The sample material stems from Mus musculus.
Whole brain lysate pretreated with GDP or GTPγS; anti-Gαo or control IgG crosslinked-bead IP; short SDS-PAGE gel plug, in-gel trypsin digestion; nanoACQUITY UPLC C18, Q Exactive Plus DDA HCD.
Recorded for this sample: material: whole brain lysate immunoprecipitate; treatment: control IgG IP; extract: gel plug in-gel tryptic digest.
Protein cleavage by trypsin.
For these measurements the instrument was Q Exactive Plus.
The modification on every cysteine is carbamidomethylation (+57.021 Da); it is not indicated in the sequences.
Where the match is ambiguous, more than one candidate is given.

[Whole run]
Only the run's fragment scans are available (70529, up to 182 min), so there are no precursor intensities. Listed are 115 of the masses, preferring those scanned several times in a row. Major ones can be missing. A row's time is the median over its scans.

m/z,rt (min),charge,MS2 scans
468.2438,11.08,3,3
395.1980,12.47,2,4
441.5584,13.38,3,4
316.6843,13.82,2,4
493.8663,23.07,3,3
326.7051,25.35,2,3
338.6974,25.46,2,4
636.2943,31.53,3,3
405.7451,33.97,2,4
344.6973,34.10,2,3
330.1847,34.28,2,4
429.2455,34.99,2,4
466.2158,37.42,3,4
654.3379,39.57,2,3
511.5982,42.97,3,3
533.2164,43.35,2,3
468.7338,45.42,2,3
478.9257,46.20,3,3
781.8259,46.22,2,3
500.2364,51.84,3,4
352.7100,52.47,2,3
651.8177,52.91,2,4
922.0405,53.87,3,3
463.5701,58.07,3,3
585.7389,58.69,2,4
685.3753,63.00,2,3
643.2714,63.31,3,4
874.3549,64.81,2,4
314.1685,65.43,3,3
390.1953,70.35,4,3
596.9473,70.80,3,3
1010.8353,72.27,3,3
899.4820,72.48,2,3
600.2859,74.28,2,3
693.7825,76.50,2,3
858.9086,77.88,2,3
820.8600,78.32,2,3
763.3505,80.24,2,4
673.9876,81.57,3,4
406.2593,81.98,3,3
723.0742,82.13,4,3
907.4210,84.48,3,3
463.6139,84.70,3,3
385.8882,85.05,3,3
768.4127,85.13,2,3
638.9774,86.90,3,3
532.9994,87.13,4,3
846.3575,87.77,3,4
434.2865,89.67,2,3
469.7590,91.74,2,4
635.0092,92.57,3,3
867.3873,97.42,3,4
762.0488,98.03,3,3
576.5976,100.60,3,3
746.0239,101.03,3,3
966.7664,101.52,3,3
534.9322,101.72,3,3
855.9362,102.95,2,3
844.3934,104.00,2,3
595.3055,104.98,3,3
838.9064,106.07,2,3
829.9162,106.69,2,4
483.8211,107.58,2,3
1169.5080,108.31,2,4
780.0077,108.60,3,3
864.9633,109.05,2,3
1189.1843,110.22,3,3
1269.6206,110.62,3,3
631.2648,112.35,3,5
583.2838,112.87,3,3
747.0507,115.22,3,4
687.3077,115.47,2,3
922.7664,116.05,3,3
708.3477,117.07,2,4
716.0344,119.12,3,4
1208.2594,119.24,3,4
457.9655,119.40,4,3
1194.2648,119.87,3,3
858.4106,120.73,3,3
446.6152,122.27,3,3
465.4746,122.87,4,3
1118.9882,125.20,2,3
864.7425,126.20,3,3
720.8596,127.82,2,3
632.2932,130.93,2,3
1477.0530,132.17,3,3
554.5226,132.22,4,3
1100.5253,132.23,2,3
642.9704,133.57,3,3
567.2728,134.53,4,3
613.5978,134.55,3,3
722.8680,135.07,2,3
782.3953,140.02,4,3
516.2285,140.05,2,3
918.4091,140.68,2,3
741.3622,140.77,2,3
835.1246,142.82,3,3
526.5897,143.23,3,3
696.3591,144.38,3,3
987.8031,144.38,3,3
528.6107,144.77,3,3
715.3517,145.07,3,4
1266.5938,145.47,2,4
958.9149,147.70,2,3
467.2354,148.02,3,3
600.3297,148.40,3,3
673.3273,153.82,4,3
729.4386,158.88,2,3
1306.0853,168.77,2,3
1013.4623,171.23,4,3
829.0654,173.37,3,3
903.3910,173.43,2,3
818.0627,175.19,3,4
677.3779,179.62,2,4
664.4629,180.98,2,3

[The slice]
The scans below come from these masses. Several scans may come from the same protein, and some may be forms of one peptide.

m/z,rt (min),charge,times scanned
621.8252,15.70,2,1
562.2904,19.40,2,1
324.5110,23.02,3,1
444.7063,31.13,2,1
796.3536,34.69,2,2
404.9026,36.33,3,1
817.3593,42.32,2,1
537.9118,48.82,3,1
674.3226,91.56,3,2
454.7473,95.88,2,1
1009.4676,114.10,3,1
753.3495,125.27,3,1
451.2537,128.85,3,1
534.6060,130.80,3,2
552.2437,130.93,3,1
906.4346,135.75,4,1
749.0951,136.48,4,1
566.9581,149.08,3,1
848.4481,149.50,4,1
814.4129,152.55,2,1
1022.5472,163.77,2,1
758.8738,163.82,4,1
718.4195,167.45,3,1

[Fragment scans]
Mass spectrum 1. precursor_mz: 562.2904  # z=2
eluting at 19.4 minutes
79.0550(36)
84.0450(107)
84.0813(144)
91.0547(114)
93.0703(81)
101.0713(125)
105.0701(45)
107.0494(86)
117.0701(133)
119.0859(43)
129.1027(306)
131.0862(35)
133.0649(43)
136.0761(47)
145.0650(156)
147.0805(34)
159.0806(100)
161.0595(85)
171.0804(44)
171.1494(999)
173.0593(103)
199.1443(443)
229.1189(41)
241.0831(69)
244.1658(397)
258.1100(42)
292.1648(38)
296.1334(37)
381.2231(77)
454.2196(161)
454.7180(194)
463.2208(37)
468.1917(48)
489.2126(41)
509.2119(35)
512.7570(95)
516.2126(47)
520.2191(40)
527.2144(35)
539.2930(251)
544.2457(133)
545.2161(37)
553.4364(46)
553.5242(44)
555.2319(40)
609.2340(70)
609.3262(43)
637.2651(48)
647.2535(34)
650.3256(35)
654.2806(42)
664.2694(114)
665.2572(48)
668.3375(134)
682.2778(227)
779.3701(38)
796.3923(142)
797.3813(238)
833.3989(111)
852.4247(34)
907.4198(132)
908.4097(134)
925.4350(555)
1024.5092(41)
Sequence: VVQEQ[+0.9840]GTHPK (near certain)
Ion assignments:
m/z 244.1658: y2
m/z 381.2231: y3
m/z 539.2930: y5
m/z 668.3375: y6
m/z 797.3813: y7
m/z 925.4350: y8
m/z 463.2208: y8^2
m/z 1024.5092: y9
m/z 512.7570: y9^2
m/z 199.1443: b2
m/z 129.1027: y1-H2O
m/z 650.3256: y6-H2O
m/z 779.3701: y7-H2O
m/z 907.4198: y8-H2O
m/z 908.4097: y8-NH3
m/z 454.2196: y8-H2O^2
m/z 171.1494: a2
m/z 258.1100: internal QE
m/z 296.1334: internal GTH
m/z 84.0450: immonium E-H2O
m/z 84.0813: immonium K-NH3
m/z 101.0713: immonium Q

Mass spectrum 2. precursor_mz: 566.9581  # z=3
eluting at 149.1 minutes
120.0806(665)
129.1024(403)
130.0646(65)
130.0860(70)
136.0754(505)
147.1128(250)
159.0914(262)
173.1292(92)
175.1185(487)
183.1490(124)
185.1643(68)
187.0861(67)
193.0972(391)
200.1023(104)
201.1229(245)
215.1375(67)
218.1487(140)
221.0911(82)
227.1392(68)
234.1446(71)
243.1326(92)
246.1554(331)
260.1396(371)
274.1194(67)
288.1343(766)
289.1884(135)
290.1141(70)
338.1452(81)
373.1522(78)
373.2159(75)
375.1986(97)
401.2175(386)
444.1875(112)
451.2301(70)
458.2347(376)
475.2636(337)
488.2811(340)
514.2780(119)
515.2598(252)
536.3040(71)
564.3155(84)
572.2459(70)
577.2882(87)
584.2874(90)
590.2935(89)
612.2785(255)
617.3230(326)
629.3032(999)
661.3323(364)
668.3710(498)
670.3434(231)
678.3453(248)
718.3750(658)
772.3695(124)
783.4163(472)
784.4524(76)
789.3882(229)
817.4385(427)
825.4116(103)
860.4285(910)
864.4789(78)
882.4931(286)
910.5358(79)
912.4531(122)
Sequence: [+26.0157]-NFINNPLAQADWAAK (very likely)
Ion assignments:
m/z 147.1128: y1
m/z 218.1487: y2
m/z 289.1884: y3
m/z 475.2636: y4
m/z 590.2935: y5
m/z 661.3323: y6
m/z 789.3882: y7
m/z 860.4285: y8
m/z 288.1343: b2
m/z 401.2175: b3
m/z 515.2598: b4
m/z 629.3032: b5
m/z 129.1024: y1-H2O
m/z 130.0860: y1-NH3
m/z 201.1229: y2-NH3
m/z 458.2347: y4-NH3
m/z 772.3695: y7-NH3
m/z 584.2874: y11-NH3^2
m/z 612.2785: b5-NH3
m/z 260.1396: a2
m/z 200.1023: internal AQ
m/z 373.1522: internal ADW
m/z 444.1875: internal ADWA
m/z 120.0806: immonium F
m/z 159.0914: immonium W

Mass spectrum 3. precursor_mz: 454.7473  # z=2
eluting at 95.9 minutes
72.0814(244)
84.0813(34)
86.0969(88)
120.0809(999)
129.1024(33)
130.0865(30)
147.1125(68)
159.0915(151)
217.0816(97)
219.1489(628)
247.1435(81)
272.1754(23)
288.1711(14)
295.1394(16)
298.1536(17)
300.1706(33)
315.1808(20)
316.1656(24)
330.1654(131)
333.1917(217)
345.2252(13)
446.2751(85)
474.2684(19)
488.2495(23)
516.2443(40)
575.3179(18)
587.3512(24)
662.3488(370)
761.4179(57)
Sequence: FVSELWK (near certain)
Ion assignments:
m/z 147.1125: y1
m/z 333.1917: y2
m/z 446.2751: y3
m/z 575.3179: y4
m/z 662.3488: y5
m/z 761.4179: y6
m/z 247.1435: b2
m/z 129.1024: y1-H2O
m/z 130.0865: y1-NH3
m/z 315.1808: y2-H2O
m/z 316.1656: b3-H2O
m/z 219.1489: a2
m/z 217.0816: internal SE
m/z 272.1754: internal LW-CO
m/z 300.1706: internal LW
m/z 330.1654: internal SEL
m/z 516.2443: internal SELW
m/z 72.0814: immonium V
m/z 84.0813: immonium K-NH3
m/z 86.0969: immonium L/I
m/z 120.0809: immonium F
m/z 159.0915: immonium W

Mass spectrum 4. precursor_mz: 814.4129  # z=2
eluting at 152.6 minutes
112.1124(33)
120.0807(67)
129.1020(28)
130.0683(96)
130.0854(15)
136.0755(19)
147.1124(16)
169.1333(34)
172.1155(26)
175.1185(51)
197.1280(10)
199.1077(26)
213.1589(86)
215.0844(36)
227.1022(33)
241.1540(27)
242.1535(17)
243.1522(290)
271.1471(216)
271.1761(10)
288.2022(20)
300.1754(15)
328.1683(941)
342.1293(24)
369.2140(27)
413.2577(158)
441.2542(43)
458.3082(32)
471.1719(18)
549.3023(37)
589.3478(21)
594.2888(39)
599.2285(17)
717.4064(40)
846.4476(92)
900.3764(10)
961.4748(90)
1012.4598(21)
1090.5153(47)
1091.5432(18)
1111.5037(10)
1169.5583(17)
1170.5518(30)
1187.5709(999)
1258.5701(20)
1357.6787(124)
Sequence: [+26.0157]-IMGIPEDEQMGLLR (very likely)
Ion assignments:
m/z 175.1185: y1
m/z 288.2022: y2
m/z 458.3082: y4
m/z 589.3478: y5
m/z 717.4064: y6
m/z 846.4476: y7
m/z 961.4748: y8
m/z 1090.5153: y9
m/z 1187.5709: y10
m/z 594.2888: y10^2
m/z 1357.6787: y12
m/z 271.1471: b2
m/z 328.1683: b3
m/z 441.2542: b4
m/z 271.1761: y2-NH3
m/z 1169.5583: y10-H2O
m/z 1170.5518: y10-NH3
m/z 112.1124: a1
m/z 243.1522: a2
m/z 300.1754: a3
m/z 413.2577: a4
m/z 199.1077: internal PE-CO
m/z 227.1022: internal PE
m/z 342.1293: internal PED
m/z 471.1719: internal PEDE
m/z 599.2285: internal PEDEQ

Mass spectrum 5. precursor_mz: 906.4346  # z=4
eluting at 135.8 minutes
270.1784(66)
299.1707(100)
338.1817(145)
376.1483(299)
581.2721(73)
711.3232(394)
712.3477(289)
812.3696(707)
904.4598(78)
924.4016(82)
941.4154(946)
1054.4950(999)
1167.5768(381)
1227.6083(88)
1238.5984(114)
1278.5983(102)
Sequence: LLGGQTSYQSAGDPKEDELYETAIIETNCVYR selected as M+2 (very likely)
Ion assignments:
m/z 338.1817: y2
m/z 711.3232: y5
m/z 812.3696: y6
m/z 941.4154: y7
m/z 1054.4950: y8
m/z 1167.5768: y9
m/z 1278.5983: b13
m/z 712.3477: internal PKEDEL

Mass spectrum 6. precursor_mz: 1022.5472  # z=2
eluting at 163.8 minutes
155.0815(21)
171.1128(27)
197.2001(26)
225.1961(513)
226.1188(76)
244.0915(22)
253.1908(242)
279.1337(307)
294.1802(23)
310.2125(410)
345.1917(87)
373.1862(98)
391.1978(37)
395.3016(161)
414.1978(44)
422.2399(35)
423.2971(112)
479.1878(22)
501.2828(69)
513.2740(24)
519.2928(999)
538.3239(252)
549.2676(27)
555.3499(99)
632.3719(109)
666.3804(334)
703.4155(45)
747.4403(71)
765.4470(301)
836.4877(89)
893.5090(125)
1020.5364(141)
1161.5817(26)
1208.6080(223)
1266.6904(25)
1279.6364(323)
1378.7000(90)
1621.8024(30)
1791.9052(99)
Sequence: [+26.0157]-IIGLDQVAGMSETALPGAFK (very likely)
Ion assignments:
m/z 294.1802: y2
m/z 422.2399: y4
m/z 519.2928: y5
m/z 632.3719: y6
m/z 703.4155: y7
m/z 1020.5364: y10
m/z 1208.6080: y12
m/z 1279.6364: y13
m/z 1378.7000: y14
m/z 1621.8024: y16
m/z 1791.9052: y18
m/z 253.1908: b2
m/z 310.2125: b3
m/z 423.2971: b4
m/z 538.3239: b5
m/z 666.3804: b6
m/z 765.4470: b7
m/z 836.4877: b8
m/z 893.5090: b9
m/z 747.4403: b7-H2O
m/z 225.1961: a2
m/z 395.3016: a4
m/z 155.0815: internal PG
m/z 171.1128: internal IG
m/z 226.1188: internal PGA
m/z 244.0915: internal DQ
m/z 373.1862: internal PGAF
m/z 414.1978: internal GLDQ

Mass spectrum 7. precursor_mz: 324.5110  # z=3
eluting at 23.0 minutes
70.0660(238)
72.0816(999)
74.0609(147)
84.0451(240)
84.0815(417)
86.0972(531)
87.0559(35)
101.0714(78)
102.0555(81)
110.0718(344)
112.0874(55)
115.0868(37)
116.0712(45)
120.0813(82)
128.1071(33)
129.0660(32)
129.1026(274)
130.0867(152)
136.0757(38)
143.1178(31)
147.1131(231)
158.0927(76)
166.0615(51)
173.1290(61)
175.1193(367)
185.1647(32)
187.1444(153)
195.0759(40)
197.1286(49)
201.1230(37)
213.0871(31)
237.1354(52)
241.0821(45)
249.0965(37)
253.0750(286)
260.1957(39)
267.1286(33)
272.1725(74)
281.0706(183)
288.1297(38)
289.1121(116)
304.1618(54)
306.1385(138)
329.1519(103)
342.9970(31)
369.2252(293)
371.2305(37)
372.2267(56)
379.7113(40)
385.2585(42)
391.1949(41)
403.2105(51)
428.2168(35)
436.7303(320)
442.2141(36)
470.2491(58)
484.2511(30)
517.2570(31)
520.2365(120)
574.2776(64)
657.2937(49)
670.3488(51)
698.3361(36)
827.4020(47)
Sequence: unassigned

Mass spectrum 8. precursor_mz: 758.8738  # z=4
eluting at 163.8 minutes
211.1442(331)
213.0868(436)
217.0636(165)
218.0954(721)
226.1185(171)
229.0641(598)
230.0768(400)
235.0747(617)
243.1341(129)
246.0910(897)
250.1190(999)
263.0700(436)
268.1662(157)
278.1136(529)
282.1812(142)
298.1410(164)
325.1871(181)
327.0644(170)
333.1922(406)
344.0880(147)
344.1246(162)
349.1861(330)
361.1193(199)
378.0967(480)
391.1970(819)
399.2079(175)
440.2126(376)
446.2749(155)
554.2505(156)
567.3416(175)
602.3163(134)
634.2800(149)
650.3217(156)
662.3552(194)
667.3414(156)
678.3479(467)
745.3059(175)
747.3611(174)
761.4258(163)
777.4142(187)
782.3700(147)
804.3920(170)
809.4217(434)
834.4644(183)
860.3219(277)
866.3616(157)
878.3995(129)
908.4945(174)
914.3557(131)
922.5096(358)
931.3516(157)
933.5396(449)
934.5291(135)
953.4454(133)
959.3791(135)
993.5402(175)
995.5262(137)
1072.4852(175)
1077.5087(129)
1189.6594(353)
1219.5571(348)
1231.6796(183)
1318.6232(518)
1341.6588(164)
Relative to scan 3, the neutral mass is about 2123.99 Da heavier. Shared peaks include scan 3's y2, y3, y5 and y6.
Sequence: N[+0.9840]M[+15.9949]DPLNDNIATLLHQSSDKFVSELWK (very likely)
Ion assignments:
m/z 333.1922: y2
m/z 446.2749: y3
m/z 662.3552: y5
m/z 761.4258: y6
m/z 908.4945: y7
m/z 263.0700: b2
m/z 378.0967: b3
m/z 931.3516: b8
m/z 1341.6588: b24-H2O^2
m/z 235.0747: a2

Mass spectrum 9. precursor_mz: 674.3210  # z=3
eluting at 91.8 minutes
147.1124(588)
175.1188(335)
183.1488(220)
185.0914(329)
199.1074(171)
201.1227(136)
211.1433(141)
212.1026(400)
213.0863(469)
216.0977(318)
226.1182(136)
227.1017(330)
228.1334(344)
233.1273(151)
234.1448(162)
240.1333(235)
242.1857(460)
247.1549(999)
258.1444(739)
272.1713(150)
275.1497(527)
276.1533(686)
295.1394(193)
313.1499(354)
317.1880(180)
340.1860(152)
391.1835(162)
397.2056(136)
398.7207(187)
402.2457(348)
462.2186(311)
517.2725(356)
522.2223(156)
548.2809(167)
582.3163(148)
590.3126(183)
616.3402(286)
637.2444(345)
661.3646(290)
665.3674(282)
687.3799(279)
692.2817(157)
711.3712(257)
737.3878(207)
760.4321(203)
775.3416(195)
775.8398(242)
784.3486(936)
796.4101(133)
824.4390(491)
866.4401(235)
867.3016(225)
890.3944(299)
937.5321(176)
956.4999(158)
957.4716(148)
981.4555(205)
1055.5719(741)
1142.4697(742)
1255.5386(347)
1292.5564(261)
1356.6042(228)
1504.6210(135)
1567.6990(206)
Sequence: unassigned

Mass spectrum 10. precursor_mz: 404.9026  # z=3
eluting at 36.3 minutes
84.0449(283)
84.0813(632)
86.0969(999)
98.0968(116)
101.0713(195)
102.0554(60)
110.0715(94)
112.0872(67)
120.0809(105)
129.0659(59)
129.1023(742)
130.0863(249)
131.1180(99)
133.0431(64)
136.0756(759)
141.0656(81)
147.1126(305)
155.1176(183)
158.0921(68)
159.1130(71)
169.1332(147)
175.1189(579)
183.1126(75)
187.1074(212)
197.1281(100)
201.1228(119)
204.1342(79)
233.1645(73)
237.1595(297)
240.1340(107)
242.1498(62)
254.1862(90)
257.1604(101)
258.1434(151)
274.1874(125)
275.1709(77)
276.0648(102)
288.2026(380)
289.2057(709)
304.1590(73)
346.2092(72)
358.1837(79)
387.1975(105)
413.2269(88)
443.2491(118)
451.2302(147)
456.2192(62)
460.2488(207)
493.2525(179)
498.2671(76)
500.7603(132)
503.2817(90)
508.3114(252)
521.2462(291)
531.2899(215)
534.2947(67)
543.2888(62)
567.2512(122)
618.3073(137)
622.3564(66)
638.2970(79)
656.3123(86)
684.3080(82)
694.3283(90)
Sequence: [+26.0157]-VKVNKDDIQK (likely)
Ion assignments:
m/z 147.1126: y1
m/z 275.1709: y2
m/z 503.2817: y4
m/z 618.3073: y5
m/z 254.1862: b2
m/z 413.2269: b7^2
m/z 129.1023: y1-H2O
m/z 130.0863: y1-NH3
m/z 257.1604: y2-H2O
m/z 258.1434: y2-NH3
m/z 237.1595: b2-NH3
m/z 98.0968: a1
m/z 84.0449: immonium Q-NH3
m/z 84.0813: immonium K-NH3
m/z 86.0969: immonium L/I
m/z 101.0713: immonium Q

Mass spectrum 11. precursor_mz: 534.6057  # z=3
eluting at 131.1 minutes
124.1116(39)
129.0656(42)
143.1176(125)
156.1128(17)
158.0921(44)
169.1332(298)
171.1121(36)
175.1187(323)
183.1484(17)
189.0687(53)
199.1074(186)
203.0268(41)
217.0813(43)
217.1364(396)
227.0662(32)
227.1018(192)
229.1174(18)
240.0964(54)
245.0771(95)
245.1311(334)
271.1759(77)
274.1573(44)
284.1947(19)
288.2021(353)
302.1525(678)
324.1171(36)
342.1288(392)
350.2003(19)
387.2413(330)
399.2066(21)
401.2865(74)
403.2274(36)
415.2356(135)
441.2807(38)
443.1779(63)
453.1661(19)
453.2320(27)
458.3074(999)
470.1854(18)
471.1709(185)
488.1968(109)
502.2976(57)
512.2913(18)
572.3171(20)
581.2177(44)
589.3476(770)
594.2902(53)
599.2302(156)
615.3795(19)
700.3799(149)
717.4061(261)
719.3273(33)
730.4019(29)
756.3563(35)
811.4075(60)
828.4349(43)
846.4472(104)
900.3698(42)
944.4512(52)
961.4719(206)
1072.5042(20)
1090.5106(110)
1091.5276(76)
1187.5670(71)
Against scan 4, this peptide measures about 26.02 Da lighter. Recurring here: that scan's y4, y5, y6, y7, y8, y9, y10 and y10^2. Moved by the same mass: scan 4's b2 to 245.1311, b3 to 302.1525, b4 to 415.2356.
Sequence: IMGIPEDEQMGLLR (near certain)
Ion assignments:
m/z 175.1187: y1
m/z 288.2021: y2
m/z 401.2865: y3
m/z 458.3074: y4
m/z 589.3476: y5
m/z 717.4061: y6
m/z 846.4472: y7
m/z 961.4719: y8
m/z 1090.5106: y9
m/z 1187.5670: y10
m/z 594.2902: y10^2
m/z 453.2320: y12^3
m/z 245.1311: b2
m/z 302.1525: b3
m/z 415.2356: b4
m/z 512.2913: b5
m/z 756.3563: b7
m/z 158.0921: y1-NH3
m/z 271.1759: y2-NH3
m/z 441.2807: y4-NH3
m/z 572.3171: y5-NH3
m/z 700.3799: y6-NH3
m/z 828.4349: y7-H2O
m/z 944.4512: y8-NH3
m/z 1072.5042: y9-H2O
m/z 217.1364: a2
m/z 274.1573: a3
m/z 387.2413: a4
m/z 143.1176: internal GI-CO
m/z 171.1121: internal GI
m/z 189.0687: internal MG
m/z 199.1074: internal PE-CO
m/z 217.0813: internal ED-CO
m/z 227.0662: internal ED-H2O
m/z 227.1018: internal PE
m/z 245.0771: internal ED
m/z 284.1947: internal GLL
m/z 324.1171: internal PED-H2O
m/z 342.1288: internal PED
m/z 399.2066: internal MGIP
m/z 471.1709: internal PEDE
m/z 599.2302: internal PEDEQ

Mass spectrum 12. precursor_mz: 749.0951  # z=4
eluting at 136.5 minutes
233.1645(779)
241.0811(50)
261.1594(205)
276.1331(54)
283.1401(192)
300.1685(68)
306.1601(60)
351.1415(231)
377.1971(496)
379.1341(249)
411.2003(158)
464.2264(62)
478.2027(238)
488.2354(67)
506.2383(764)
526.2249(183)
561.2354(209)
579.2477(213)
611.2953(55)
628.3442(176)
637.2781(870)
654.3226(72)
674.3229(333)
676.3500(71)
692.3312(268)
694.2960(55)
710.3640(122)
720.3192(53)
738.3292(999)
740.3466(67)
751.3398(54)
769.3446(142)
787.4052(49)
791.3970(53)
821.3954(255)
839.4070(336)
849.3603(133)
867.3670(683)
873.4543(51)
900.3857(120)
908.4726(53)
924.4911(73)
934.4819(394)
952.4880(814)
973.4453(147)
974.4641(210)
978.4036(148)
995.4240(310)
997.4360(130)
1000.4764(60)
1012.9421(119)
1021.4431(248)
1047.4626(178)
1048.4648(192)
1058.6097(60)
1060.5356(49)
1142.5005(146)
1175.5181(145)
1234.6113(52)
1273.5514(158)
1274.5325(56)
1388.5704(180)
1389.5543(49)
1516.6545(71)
Sequence: FLSN[-17.0265]GHVTIPGQQDKDMFQETMEAMR (likely)
Ion assignments:
m/z 306.1601: y2
m/z 377.1971: y3
m/z 506.2383: y4
m/z 637.2781: y5
m/z 738.3292: y6
m/z 867.3670: y7
m/z 995.4240: y8
m/z 1142.5005: y9
m/z 1273.5514: y10
m/z 1388.5704: y11
m/z 1516.6545: y12
m/z 1021.4431: y17^2
m/z 261.1594: b2
m/z 839.4070: b8
m/z 952.4880: b9
m/z 1234.6113: b12
m/z 488.2354: y4-H2O
m/z 720.3192: y6-H2O
m/z 849.3603: y7-H2O
m/z 978.4036: y8-NH3
m/z 1012.9421: y17-NH3^2
m/z 821.3954: b8-H2O
m/z 411.2003: b8-H2O^2
m/z 934.4819: b9-H2O
m/z 233.1645: a2
m/z 924.4911: a9
m/z 276.1331: internal FQ
m/z 283.1401: internal PGQ
m/z 379.1341: internal SN[-17.0265]GH
m/z 526.2249: internal PGQQD
m/z 654.3226: internal PGQQDK

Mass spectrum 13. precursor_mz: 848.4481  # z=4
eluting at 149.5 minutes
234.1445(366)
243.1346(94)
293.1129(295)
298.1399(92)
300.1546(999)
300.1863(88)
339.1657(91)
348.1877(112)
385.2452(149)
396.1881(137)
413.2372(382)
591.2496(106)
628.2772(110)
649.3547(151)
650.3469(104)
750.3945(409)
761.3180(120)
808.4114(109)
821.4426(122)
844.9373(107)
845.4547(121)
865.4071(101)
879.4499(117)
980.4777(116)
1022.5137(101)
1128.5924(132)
Sequence: no reliable match

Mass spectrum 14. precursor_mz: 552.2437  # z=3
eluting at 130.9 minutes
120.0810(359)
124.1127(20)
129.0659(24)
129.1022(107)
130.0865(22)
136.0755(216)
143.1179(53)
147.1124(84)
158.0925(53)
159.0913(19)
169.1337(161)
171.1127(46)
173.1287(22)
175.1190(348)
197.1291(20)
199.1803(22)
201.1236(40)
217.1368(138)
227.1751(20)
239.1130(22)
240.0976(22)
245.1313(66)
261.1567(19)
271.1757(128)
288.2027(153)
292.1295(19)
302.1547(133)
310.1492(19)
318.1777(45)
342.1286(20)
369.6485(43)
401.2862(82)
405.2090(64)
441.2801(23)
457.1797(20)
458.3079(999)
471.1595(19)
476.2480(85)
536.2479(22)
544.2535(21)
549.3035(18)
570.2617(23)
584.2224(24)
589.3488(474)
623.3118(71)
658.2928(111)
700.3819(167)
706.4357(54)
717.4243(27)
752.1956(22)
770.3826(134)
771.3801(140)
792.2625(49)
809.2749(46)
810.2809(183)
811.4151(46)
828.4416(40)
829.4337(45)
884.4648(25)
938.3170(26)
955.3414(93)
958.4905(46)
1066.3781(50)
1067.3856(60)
Compared with scan 11, the neutral mass is about 52.91 Da heavier. Recurring here: that scan's b2, b3, y1, y2, y3, y4 and y5. Shifted by that mass: that scan's b7 to 809.2749.
Sequence: IMGIPEDEQMGLLR, carrying an iron(III) ion in place of three protons (+52.911 Da) at an undetermined site (very likely)
Ion assignments:
m/z 175.1190: y1
m/z 288.2027: y2
m/z 401.2862: y3
m/z 458.3079: y4
m/z 589.3488: y5
m/z 245.1313: b2
m/z 302.1547: b3
m/z 809.2749: b7
m/z 938.3170: b8
m/z 1066.3781: b9
m/z 158.0925: y1-NH3
m/z 271.1757: y2-NH3
m/z 441.2801: y4-NH3
m/z 700.3819: y6-NH3
m/z 828.4416: y7-H2O
m/z 829.4337: y7-NH3
m/z 217.1368: a2
m/z 143.1179: internal GI-CO
m/z 171.1127: internal GI
m/z 199.1803: internal LL-CO
m/z 227.1751: internal LL
m/z 1067.3856: b9 isotope

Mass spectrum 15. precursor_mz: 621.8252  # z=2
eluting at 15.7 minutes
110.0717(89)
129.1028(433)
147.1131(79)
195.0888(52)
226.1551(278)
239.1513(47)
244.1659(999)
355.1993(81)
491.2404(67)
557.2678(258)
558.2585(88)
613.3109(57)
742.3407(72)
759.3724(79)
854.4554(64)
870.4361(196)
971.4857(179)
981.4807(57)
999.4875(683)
Sequence: VREGDGQKEPK (near certain)
Ion assignments:
m/z 147.1131: y1
m/z 244.1659: y2
m/z 557.2678: b5
m/z 870.4361: b8
m/z 999.4875: b9
m/z 129.1028: y1-H2O
m/z 226.1551: y2-H2O
m/z 355.1993: y3-H2O
m/z 239.1513: b2-NH3
m/z 981.4807: b9-H2O
m/z 491.2404: b9-H2O^2
m/z 971.4857: a9
m/z 613.3109: parent-NH3^2

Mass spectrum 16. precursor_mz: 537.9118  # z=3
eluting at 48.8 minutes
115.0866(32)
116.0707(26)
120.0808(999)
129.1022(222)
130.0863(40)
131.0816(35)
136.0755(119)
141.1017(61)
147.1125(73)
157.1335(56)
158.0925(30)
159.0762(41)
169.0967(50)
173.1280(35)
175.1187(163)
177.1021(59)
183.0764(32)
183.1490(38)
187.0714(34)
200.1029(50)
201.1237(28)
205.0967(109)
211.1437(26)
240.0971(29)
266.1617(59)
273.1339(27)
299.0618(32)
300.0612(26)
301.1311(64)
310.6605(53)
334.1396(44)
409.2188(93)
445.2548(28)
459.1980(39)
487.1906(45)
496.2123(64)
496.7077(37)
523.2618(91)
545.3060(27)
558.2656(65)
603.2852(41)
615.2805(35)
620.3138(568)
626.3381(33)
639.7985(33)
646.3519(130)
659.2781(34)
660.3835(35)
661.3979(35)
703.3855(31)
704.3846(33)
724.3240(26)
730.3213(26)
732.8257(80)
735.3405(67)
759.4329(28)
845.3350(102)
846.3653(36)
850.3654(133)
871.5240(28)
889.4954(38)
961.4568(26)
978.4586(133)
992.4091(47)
Sequence: FGEYHKDDPNSFR (near certain)
Ion assignments:
m/z 175.1187: y1
m/z 409.2188: y3
m/z 523.2618: y4
m/z 620.3138: y5
m/z 310.6605: y5^2
m/z 735.3405: y6
m/z 850.3654: y7
m/z 978.4586: y8
m/z 558.2656: y9^2
m/z 639.7985: y10^2
m/z 732.8257: y12^2
m/z 205.0967: b2
m/z 334.1396: b3
m/z 992.4091: b8
m/z 496.7077: b8^2
m/z 158.0925: y1-NH3
m/z 603.2852: y5-NH3
m/z 177.1021: a2
m/z 159.0762: internal GE-CO
m/z 187.0714: internal GE
m/z 266.1617: internal HK
m/z 273.1339: internal YH-CO
m/z 301.1311: internal YH
m/z 487.1906: internal GEYH
m/z 496.2123: internal HKDD
m/z 120.0808: immonium F
m/z 136.0755: immonium Y

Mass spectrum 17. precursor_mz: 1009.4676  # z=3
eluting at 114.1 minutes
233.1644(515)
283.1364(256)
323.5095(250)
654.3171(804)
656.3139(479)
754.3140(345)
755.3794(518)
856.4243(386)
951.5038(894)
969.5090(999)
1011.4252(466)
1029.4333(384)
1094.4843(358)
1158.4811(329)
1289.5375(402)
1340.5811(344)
Sequence: FLSNGHVTIPGQQDKDMFQETMEAM[+15.9949]R (toss-up); FLSNGHVTIPGQQDKDMFQETM[+15.9949]EAMR (toss-up)
Same sequence; the site is what is uncertain.
Ion assignments, assuming the first:
m/z 754.3140: y6
m/z 1011.4252: y8
m/z 1158.4811: y9
m/z 1289.5375: y10
m/z 1029.4333: y17^2
m/z 656.3139: b6
m/z 755.3794: b7
m/z 856.4243: b8
m/z 969.5090: b9
m/z 1094.4843: y9-CH4SO
m/z 951.5038: b9-H2O
m/z 233.1644: a2
m/z 283.1364: internal PGQ
m/z 654.3171: internal PGQQDK

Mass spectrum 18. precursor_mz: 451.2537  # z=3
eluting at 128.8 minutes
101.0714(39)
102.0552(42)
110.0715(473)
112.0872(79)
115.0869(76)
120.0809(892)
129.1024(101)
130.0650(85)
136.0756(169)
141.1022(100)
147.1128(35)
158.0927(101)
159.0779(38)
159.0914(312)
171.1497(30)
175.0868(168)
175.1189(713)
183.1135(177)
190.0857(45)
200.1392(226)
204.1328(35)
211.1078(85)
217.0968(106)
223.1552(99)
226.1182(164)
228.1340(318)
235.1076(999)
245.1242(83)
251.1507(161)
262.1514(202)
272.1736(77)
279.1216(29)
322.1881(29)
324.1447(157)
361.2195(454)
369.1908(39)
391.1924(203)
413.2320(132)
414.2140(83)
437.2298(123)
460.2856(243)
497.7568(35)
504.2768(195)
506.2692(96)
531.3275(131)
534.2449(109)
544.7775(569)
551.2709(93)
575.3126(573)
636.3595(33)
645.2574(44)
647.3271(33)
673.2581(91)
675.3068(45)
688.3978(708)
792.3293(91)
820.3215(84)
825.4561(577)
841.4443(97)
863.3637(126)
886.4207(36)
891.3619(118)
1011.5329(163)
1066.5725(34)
Sequence: INLWHLAITDR (near certain)
Ion assignments:
m/z 175.1189: y1
m/z 391.1924: y3
m/z 504.2768: y4
m/z 575.3126: y5
m/z 688.3978: y6
m/z 825.4561: y7
m/z 413.2320: y7^2
m/z 1011.5329: y8
m/z 506.2692: y8^2
m/z 228.1340: b2
m/z 158.0927: y1-NH3
m/z 497.7568: y8-NH3^2
m/z 211.1078: b2-NH3
m/z 647.3271: b5-NH3
m/z 200.1392: a2
m/z 223.1552: internal HL-CO
m/z 251.1507: internal HL
m/z 322.1881: internal HLA
m/z 324.1447: internal WH
m/z 414.2140: internal NLW
m/z 437.2298: internal LWH
m/z 551.2709: internal NLWH
m/z 110.0715: immonium H
m/z 112.0872: immonium R-NH3
m/z 159.0914: immonium W

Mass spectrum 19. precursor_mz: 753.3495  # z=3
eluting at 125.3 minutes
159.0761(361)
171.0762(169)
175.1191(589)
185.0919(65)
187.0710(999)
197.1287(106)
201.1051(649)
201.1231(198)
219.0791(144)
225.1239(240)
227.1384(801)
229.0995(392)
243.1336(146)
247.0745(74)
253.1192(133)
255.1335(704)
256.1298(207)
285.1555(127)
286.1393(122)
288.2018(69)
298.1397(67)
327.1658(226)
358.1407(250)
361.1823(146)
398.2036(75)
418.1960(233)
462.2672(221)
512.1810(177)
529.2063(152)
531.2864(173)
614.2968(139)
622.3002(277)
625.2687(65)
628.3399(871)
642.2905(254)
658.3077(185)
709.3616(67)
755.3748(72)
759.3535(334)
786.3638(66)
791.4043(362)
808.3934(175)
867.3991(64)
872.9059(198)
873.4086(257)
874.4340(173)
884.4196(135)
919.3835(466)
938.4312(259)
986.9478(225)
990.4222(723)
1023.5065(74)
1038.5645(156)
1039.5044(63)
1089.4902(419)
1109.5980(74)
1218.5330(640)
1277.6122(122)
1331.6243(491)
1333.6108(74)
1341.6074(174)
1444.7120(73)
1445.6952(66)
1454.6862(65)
Sequence: GEVPMEGNLLEVACHCSSLR (near certain)
Ion assignments:
m/z 175.1191: y1
m/z 288.2018: y2
m/z 462.2672: y4
m/z 622.3002: y5
m/z 759.3535: y6
m/z 919.3835: y7
m/z 990.4222: y8
m/z 1089.4902: y9
m/z 1218.5330: y10
m/z 1331.6243: y11
m/z 1444.7120: y12
m/z 808.3934: y14^2
m/z 872.9059: y15^2
m/z 938.4312: y16^2
m/z 986.9478: y17^2
m/z 658.3077: y17^3
m/z 187.0710: b2
m/z 286.1393: b3
m/z 625.2687: b6-H2O
m/z 159.0761: a2
m/z 197.1287: internal VP
m/z 201.1051: internal PM-CO
m/z 201.1231: internal SL
m/z 225.1239: internal LE-H2O
m/z 229.0995: internal PM
m/z 243.1336: internal LE
m/z 285.1555: internal GNL
m/z 358.1407: internal PME
m/z 529.2063: internal PMEGN
m/z 642.2905: internal PMEGNL
m/z 873.4086: y15^2 isotope

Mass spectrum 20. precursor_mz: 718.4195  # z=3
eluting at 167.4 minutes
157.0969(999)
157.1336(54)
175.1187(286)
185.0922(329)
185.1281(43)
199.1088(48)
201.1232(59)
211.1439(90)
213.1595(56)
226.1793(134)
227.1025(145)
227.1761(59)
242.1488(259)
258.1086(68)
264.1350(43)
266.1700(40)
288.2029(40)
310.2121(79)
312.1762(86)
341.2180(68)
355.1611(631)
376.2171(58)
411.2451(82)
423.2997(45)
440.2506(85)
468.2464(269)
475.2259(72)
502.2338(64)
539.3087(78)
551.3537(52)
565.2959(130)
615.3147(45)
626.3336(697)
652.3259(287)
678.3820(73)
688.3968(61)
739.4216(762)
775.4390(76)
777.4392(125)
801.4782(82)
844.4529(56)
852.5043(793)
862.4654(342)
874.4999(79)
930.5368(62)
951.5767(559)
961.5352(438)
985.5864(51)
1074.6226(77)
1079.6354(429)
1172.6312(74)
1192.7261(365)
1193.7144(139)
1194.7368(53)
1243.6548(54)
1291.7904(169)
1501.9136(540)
Sequence: SPPEQLPIVLQVLLSQVHR (near certain)
Ion assignments:
m/z 175.1187: y1
m/z 312.1762: y2
m/z 411.2451: y3
m/z 539.3087: y4
m/z 626.3336: y5
m/z 739.4216: y6
m/z 852.5043: y7
m/z 951.5767: y8
m/z 1079.6354: y9
m/z 1192.7261: y10
m/z 1291.7904: y11
m/z 1501.9136: y13
m/z 185.0922: b2
m/z 652.3259: b6
m/z 862.4654: b8
m/z 961.5352: b9
m/z 1074.6226: b10
m/z 264.1350: b3-H2O
m/z 844.4529: b8-H2O
m/z 157.0969: a2
m/z 199.1088: internal PE-CO
m/z 201.1232: internal LS
m/z 211.1439: internal LP
m/z 213.1595: internal IV
m/z 227.1025: internal PE
m/z 227.1761: internal LL
m/z 242.1488: internal QL
m/z 258.1086: internal EQ
m/z 310.2121: internal PIV
m/z 341.2180: internal VLQ
m/z 355.1611: internal PEQ
m/z 423.2997: internal LPIV
m/z 468.2464: internal PEQL
m/z 551.3537: internal PIVLQ
m/z 565.2959: internal PPEQL
m/z 678.3820: internal PEQLPI
Probable co-eluting peptide: MADAIILAIAGGQELLAQTQK, charge 3, m/z 719.06; its peaks: y3 376.2171, b5 502.2338, b6 615.3147, y6 688.3968, y7 801.4782, y11 1172.6312

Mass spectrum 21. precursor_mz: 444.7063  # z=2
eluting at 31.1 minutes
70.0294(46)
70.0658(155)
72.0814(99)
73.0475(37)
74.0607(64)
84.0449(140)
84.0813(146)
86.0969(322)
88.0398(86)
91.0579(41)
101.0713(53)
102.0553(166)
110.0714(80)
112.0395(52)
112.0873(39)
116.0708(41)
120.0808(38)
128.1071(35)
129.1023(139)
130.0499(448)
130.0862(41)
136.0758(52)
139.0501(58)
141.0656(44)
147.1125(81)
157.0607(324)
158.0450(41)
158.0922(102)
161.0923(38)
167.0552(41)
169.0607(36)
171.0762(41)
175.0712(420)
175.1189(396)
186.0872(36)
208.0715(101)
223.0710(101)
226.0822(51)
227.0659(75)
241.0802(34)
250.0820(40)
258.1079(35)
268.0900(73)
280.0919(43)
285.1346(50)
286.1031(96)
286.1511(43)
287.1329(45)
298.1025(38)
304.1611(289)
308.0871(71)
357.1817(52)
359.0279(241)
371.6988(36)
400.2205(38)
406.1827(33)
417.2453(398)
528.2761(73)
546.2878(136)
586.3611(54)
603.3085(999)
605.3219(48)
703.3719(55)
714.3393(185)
Sequence: [+42.0106]-DQGELER (very likely)
Ion assignments:
m/z 175.1189: y1
m/z 304.1611: y2
m/z 417.2453: y3
m/z 546.2878: y4
m/z 603.3085: y5
m/z 158.0450: b1
m/z 286.1031: b2
m/z 158.0922: y1-NH3
m/z 286.1511: y2-H2O
m/z 287.1329: y2-NH3
m/z 400.2205: y3-NH3
m/z 528.2761: y4-H2O
m/z 714.3393: y6-NH3
m/z 357.1817: y6-H2O^2
m/z 268.0900: b2-H2O
m/z 130.0499: a1
m/z 258.1079: a2
m/z 186.0872: internal QG
m/z 84.0449: immonium E-H2O
m/z 86.0969: immonium L/I
m/z 88.0398: immonium D
m/z 101.0713: immonium Q
m/z 102.0553: immonium E
m/z 112.0873: immonium R-NH3

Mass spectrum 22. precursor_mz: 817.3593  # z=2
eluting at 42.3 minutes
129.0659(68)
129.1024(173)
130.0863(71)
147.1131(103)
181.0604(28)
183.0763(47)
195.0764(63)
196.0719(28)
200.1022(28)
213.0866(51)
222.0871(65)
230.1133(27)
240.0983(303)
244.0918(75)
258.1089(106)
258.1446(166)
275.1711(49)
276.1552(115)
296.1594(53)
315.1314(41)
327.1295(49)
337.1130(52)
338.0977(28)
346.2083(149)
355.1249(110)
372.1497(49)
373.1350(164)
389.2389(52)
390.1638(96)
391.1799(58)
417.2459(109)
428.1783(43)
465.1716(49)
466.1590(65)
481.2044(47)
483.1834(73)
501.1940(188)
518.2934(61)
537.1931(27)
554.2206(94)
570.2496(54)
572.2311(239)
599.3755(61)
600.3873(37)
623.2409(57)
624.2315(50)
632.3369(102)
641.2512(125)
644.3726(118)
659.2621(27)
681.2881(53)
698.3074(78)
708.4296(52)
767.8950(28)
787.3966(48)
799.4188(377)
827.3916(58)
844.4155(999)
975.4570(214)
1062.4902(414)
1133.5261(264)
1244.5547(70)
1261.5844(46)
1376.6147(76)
Sequence: [+42.0106]-NTDQASMPDNTAAQK (very likely)
Ion assignments:
m/z 147.1131: y1
m/z 275.1711: y2
m/z 346.2083: y3
m/z 417.2459: y4
m/z 518.2934: y5
m/z 632.3369: y6
m/z 844.4155: y8
m/z 975.4570: y9
m/z 1062.4902: y10
m/z 1133.5261: y11
m/z 1261.5844: y12
m/z 1376.6147: y13
m/z 258.1089: b2
m/z 373.1350: b3
m/z 501.1940: b4
m/z 572.2311: b5
m/z 659.2621: b6
m/z 129.1024: y1-H2O
m/z 130.0863: y1-NH3
m/z 258.1446: y2-NH3
m/z 827.3916: y8-NH3
m/z 1244.5547: y12-NH3
m/z 240.0983: b2-H2O
m/z 355.1249: b3-H2O
m/z 483.1834: b4-H2O
m/z 554.2206: b5-H2O
m/z 641.2512: b6-H2O
m/z 129.0659: a1
m/z 230.1133: a2
m/z 200.1022: internal QA
m/z 213.0866: internal PD
m/z 244.0918: internal DQ
m/z 315.1314: internal DQA
m/z 327.1295: internal PDN
m/z 428.1783: internal PDNT
m/z 570.2496: internal PDNTAA

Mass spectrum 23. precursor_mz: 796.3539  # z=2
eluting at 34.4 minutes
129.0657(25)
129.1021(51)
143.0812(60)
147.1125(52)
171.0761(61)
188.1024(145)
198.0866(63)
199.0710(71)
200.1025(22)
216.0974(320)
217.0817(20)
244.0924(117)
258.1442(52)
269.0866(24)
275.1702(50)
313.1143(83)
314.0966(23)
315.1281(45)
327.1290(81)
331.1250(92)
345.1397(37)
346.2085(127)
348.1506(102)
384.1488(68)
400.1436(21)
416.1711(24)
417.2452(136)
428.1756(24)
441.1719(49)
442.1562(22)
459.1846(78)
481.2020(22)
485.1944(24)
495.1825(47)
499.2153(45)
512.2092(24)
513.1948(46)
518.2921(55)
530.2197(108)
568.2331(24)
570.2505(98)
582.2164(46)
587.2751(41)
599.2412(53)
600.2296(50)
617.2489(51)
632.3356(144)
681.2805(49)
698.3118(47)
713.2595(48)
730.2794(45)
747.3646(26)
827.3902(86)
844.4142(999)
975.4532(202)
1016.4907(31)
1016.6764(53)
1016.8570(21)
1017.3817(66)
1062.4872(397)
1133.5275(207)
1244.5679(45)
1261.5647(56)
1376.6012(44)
Relative to scan 22, the neutral mass is about 42.01 Da lighter. Shared peaks include scan 22's y4, y5, y6, y8, y9, y10, y11 and y13. Moved by the same mass: that scan's b2 to 216.0974, b3 to 331.1250, b4 to 459.1846, b5 to 530.2197, b6 to 617.2489.
Sequence: NTDQASMPDNTAAQK (near certain)
Ion assignments:
m/z 147.1125: y1
m/z 275.1702: y2
m/z 346.2085: y3
m/z 417.2452: y4
m/z 518.2921: y5
m/z 632.3356: y6
m/z 747.3646: y7
m/z 844.4142: y8
m/z 975.4532: y9
m/z 1062.4872: y10
m/z 1133.5275: y11
m/z 1376.6012: y13
m/z 216.0974: b2
m/z 331.1250: b3
m/z 459.1846: b4
m/z 530.2197: b5
m/z 617.2489: b6
m/z 129.1021: y1-H2O
m/z 258.1442: y2-NH3
m/z 827.3902: y8-NH3
m/z 1244.5679: y12-NH3
m/z 198.0866: b2-H2O
m/z 199.0710: b2-NH3
m/z 313.1143: b3-H2O
m/z 314.0966: b3-NH3
m/z 441.1719: b4-H2O
m/z 442.1562: b4-NH3
m/z 512.2092: b5-H2O
m/z 513.1948: b5-NH3
m/z 599.2412: b6-H2O
m/z 600.2296: b6-NH3
m/z 730.2794: b7-H2O
m/z 188.1024: a2
m/z 143.0812: internal AA
m/z 200.1025: internal QA
m/z 217.0817: internal TD
m/z 244.0924: internal DQ
m/z 315.1281: internal DQA
m/z 327.1290: internal PDN
m/z 345.1397: internal TDQ
m/z 428.1756: internal PDNT
m/z 499.2153: internal PDNTA
m/z 570.2505: internal PDNTAA

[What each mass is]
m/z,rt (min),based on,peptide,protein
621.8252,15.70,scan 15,VREGDGQKEPK,Svil
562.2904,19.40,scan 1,VVQEQ[+0.9840]GTHPK,Myh9
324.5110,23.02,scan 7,unassigned,-
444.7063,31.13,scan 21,[+42.0106]-DQGELER,Myh9
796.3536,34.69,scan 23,NTDQASMPDNTAAQK,Myh9 (or a close relative)
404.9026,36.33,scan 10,[+26.0157]-VKVNKDDIQK (uncertain),"Myh9, if the peptide is right"
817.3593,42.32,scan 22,[+42.0106]-NTDQASMPDNTAAQK,Myh9 (or a close relative)
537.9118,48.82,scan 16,FGEYHKDDPNSFR,Sec23a
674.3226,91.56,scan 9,unassigned,-
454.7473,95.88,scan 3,FVSELWK,Myh9
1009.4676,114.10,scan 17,FLSNGHVTIPGQQDKDMFQETMEAM[+15.9949]R (site uncertain),Myh9
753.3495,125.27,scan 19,GEVPMEGNLLEVACHCSSLR,Svil
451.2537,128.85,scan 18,INLWHLAITDR,Ppp2r2c
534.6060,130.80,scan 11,IMGIPEDEQMGLLR,Myh9
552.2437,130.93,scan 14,IMGIPEDEQMGLLR with an iron(III) ion in place of three protons (+52.911 Da) (unlocalised),Myh9
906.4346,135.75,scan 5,LLGGQTSYQSAGDPKEDELYETAIIETNCVYR selected as M+2,Svil
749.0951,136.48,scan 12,FLSN[-17.0265]GHVTIPGQQDKDMFQETMEAMR (uncertain),"Myh9, if the peptide is right"
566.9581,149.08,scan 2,[+26.0157]-NFINNPLAQADWAAK,Myh9
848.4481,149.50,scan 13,unassigned,-
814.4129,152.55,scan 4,[+26.0157]-IMGIPEDEQMGLLR,Myh9
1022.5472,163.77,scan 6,[+26.0157]-IIGLDQVAGMSETALPGAFK,Myh9
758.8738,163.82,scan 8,N[+0.9840]M[+15.9949]DPLNDNIATLLHQSSDKFVSELWK,Myh9
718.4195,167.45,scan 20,SPPEQLPIVLQVLLSQVHR,Rptor

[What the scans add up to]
- Scans 1, 2, 3, 4, 6, 8, 11, 14, 17, 21, 22 and 23: 9 peptides of Myosin-9 (Myh9, Q8VDD5). These scans cover residues 15-29, 203-209, 302-341, 359-373, 546-555, 588-613 and 618-637 of its 1960 residues. 1 of the peptides could also come from a close relative. Scans 10 and 12 may belong here too.
- Scans 5, 15 and 19: 3 peptides of Supervillin (Svil, Q8K4L3). These scans cover residues 942-952, 1492-1523 and 1844-1863 of its 2170 residues.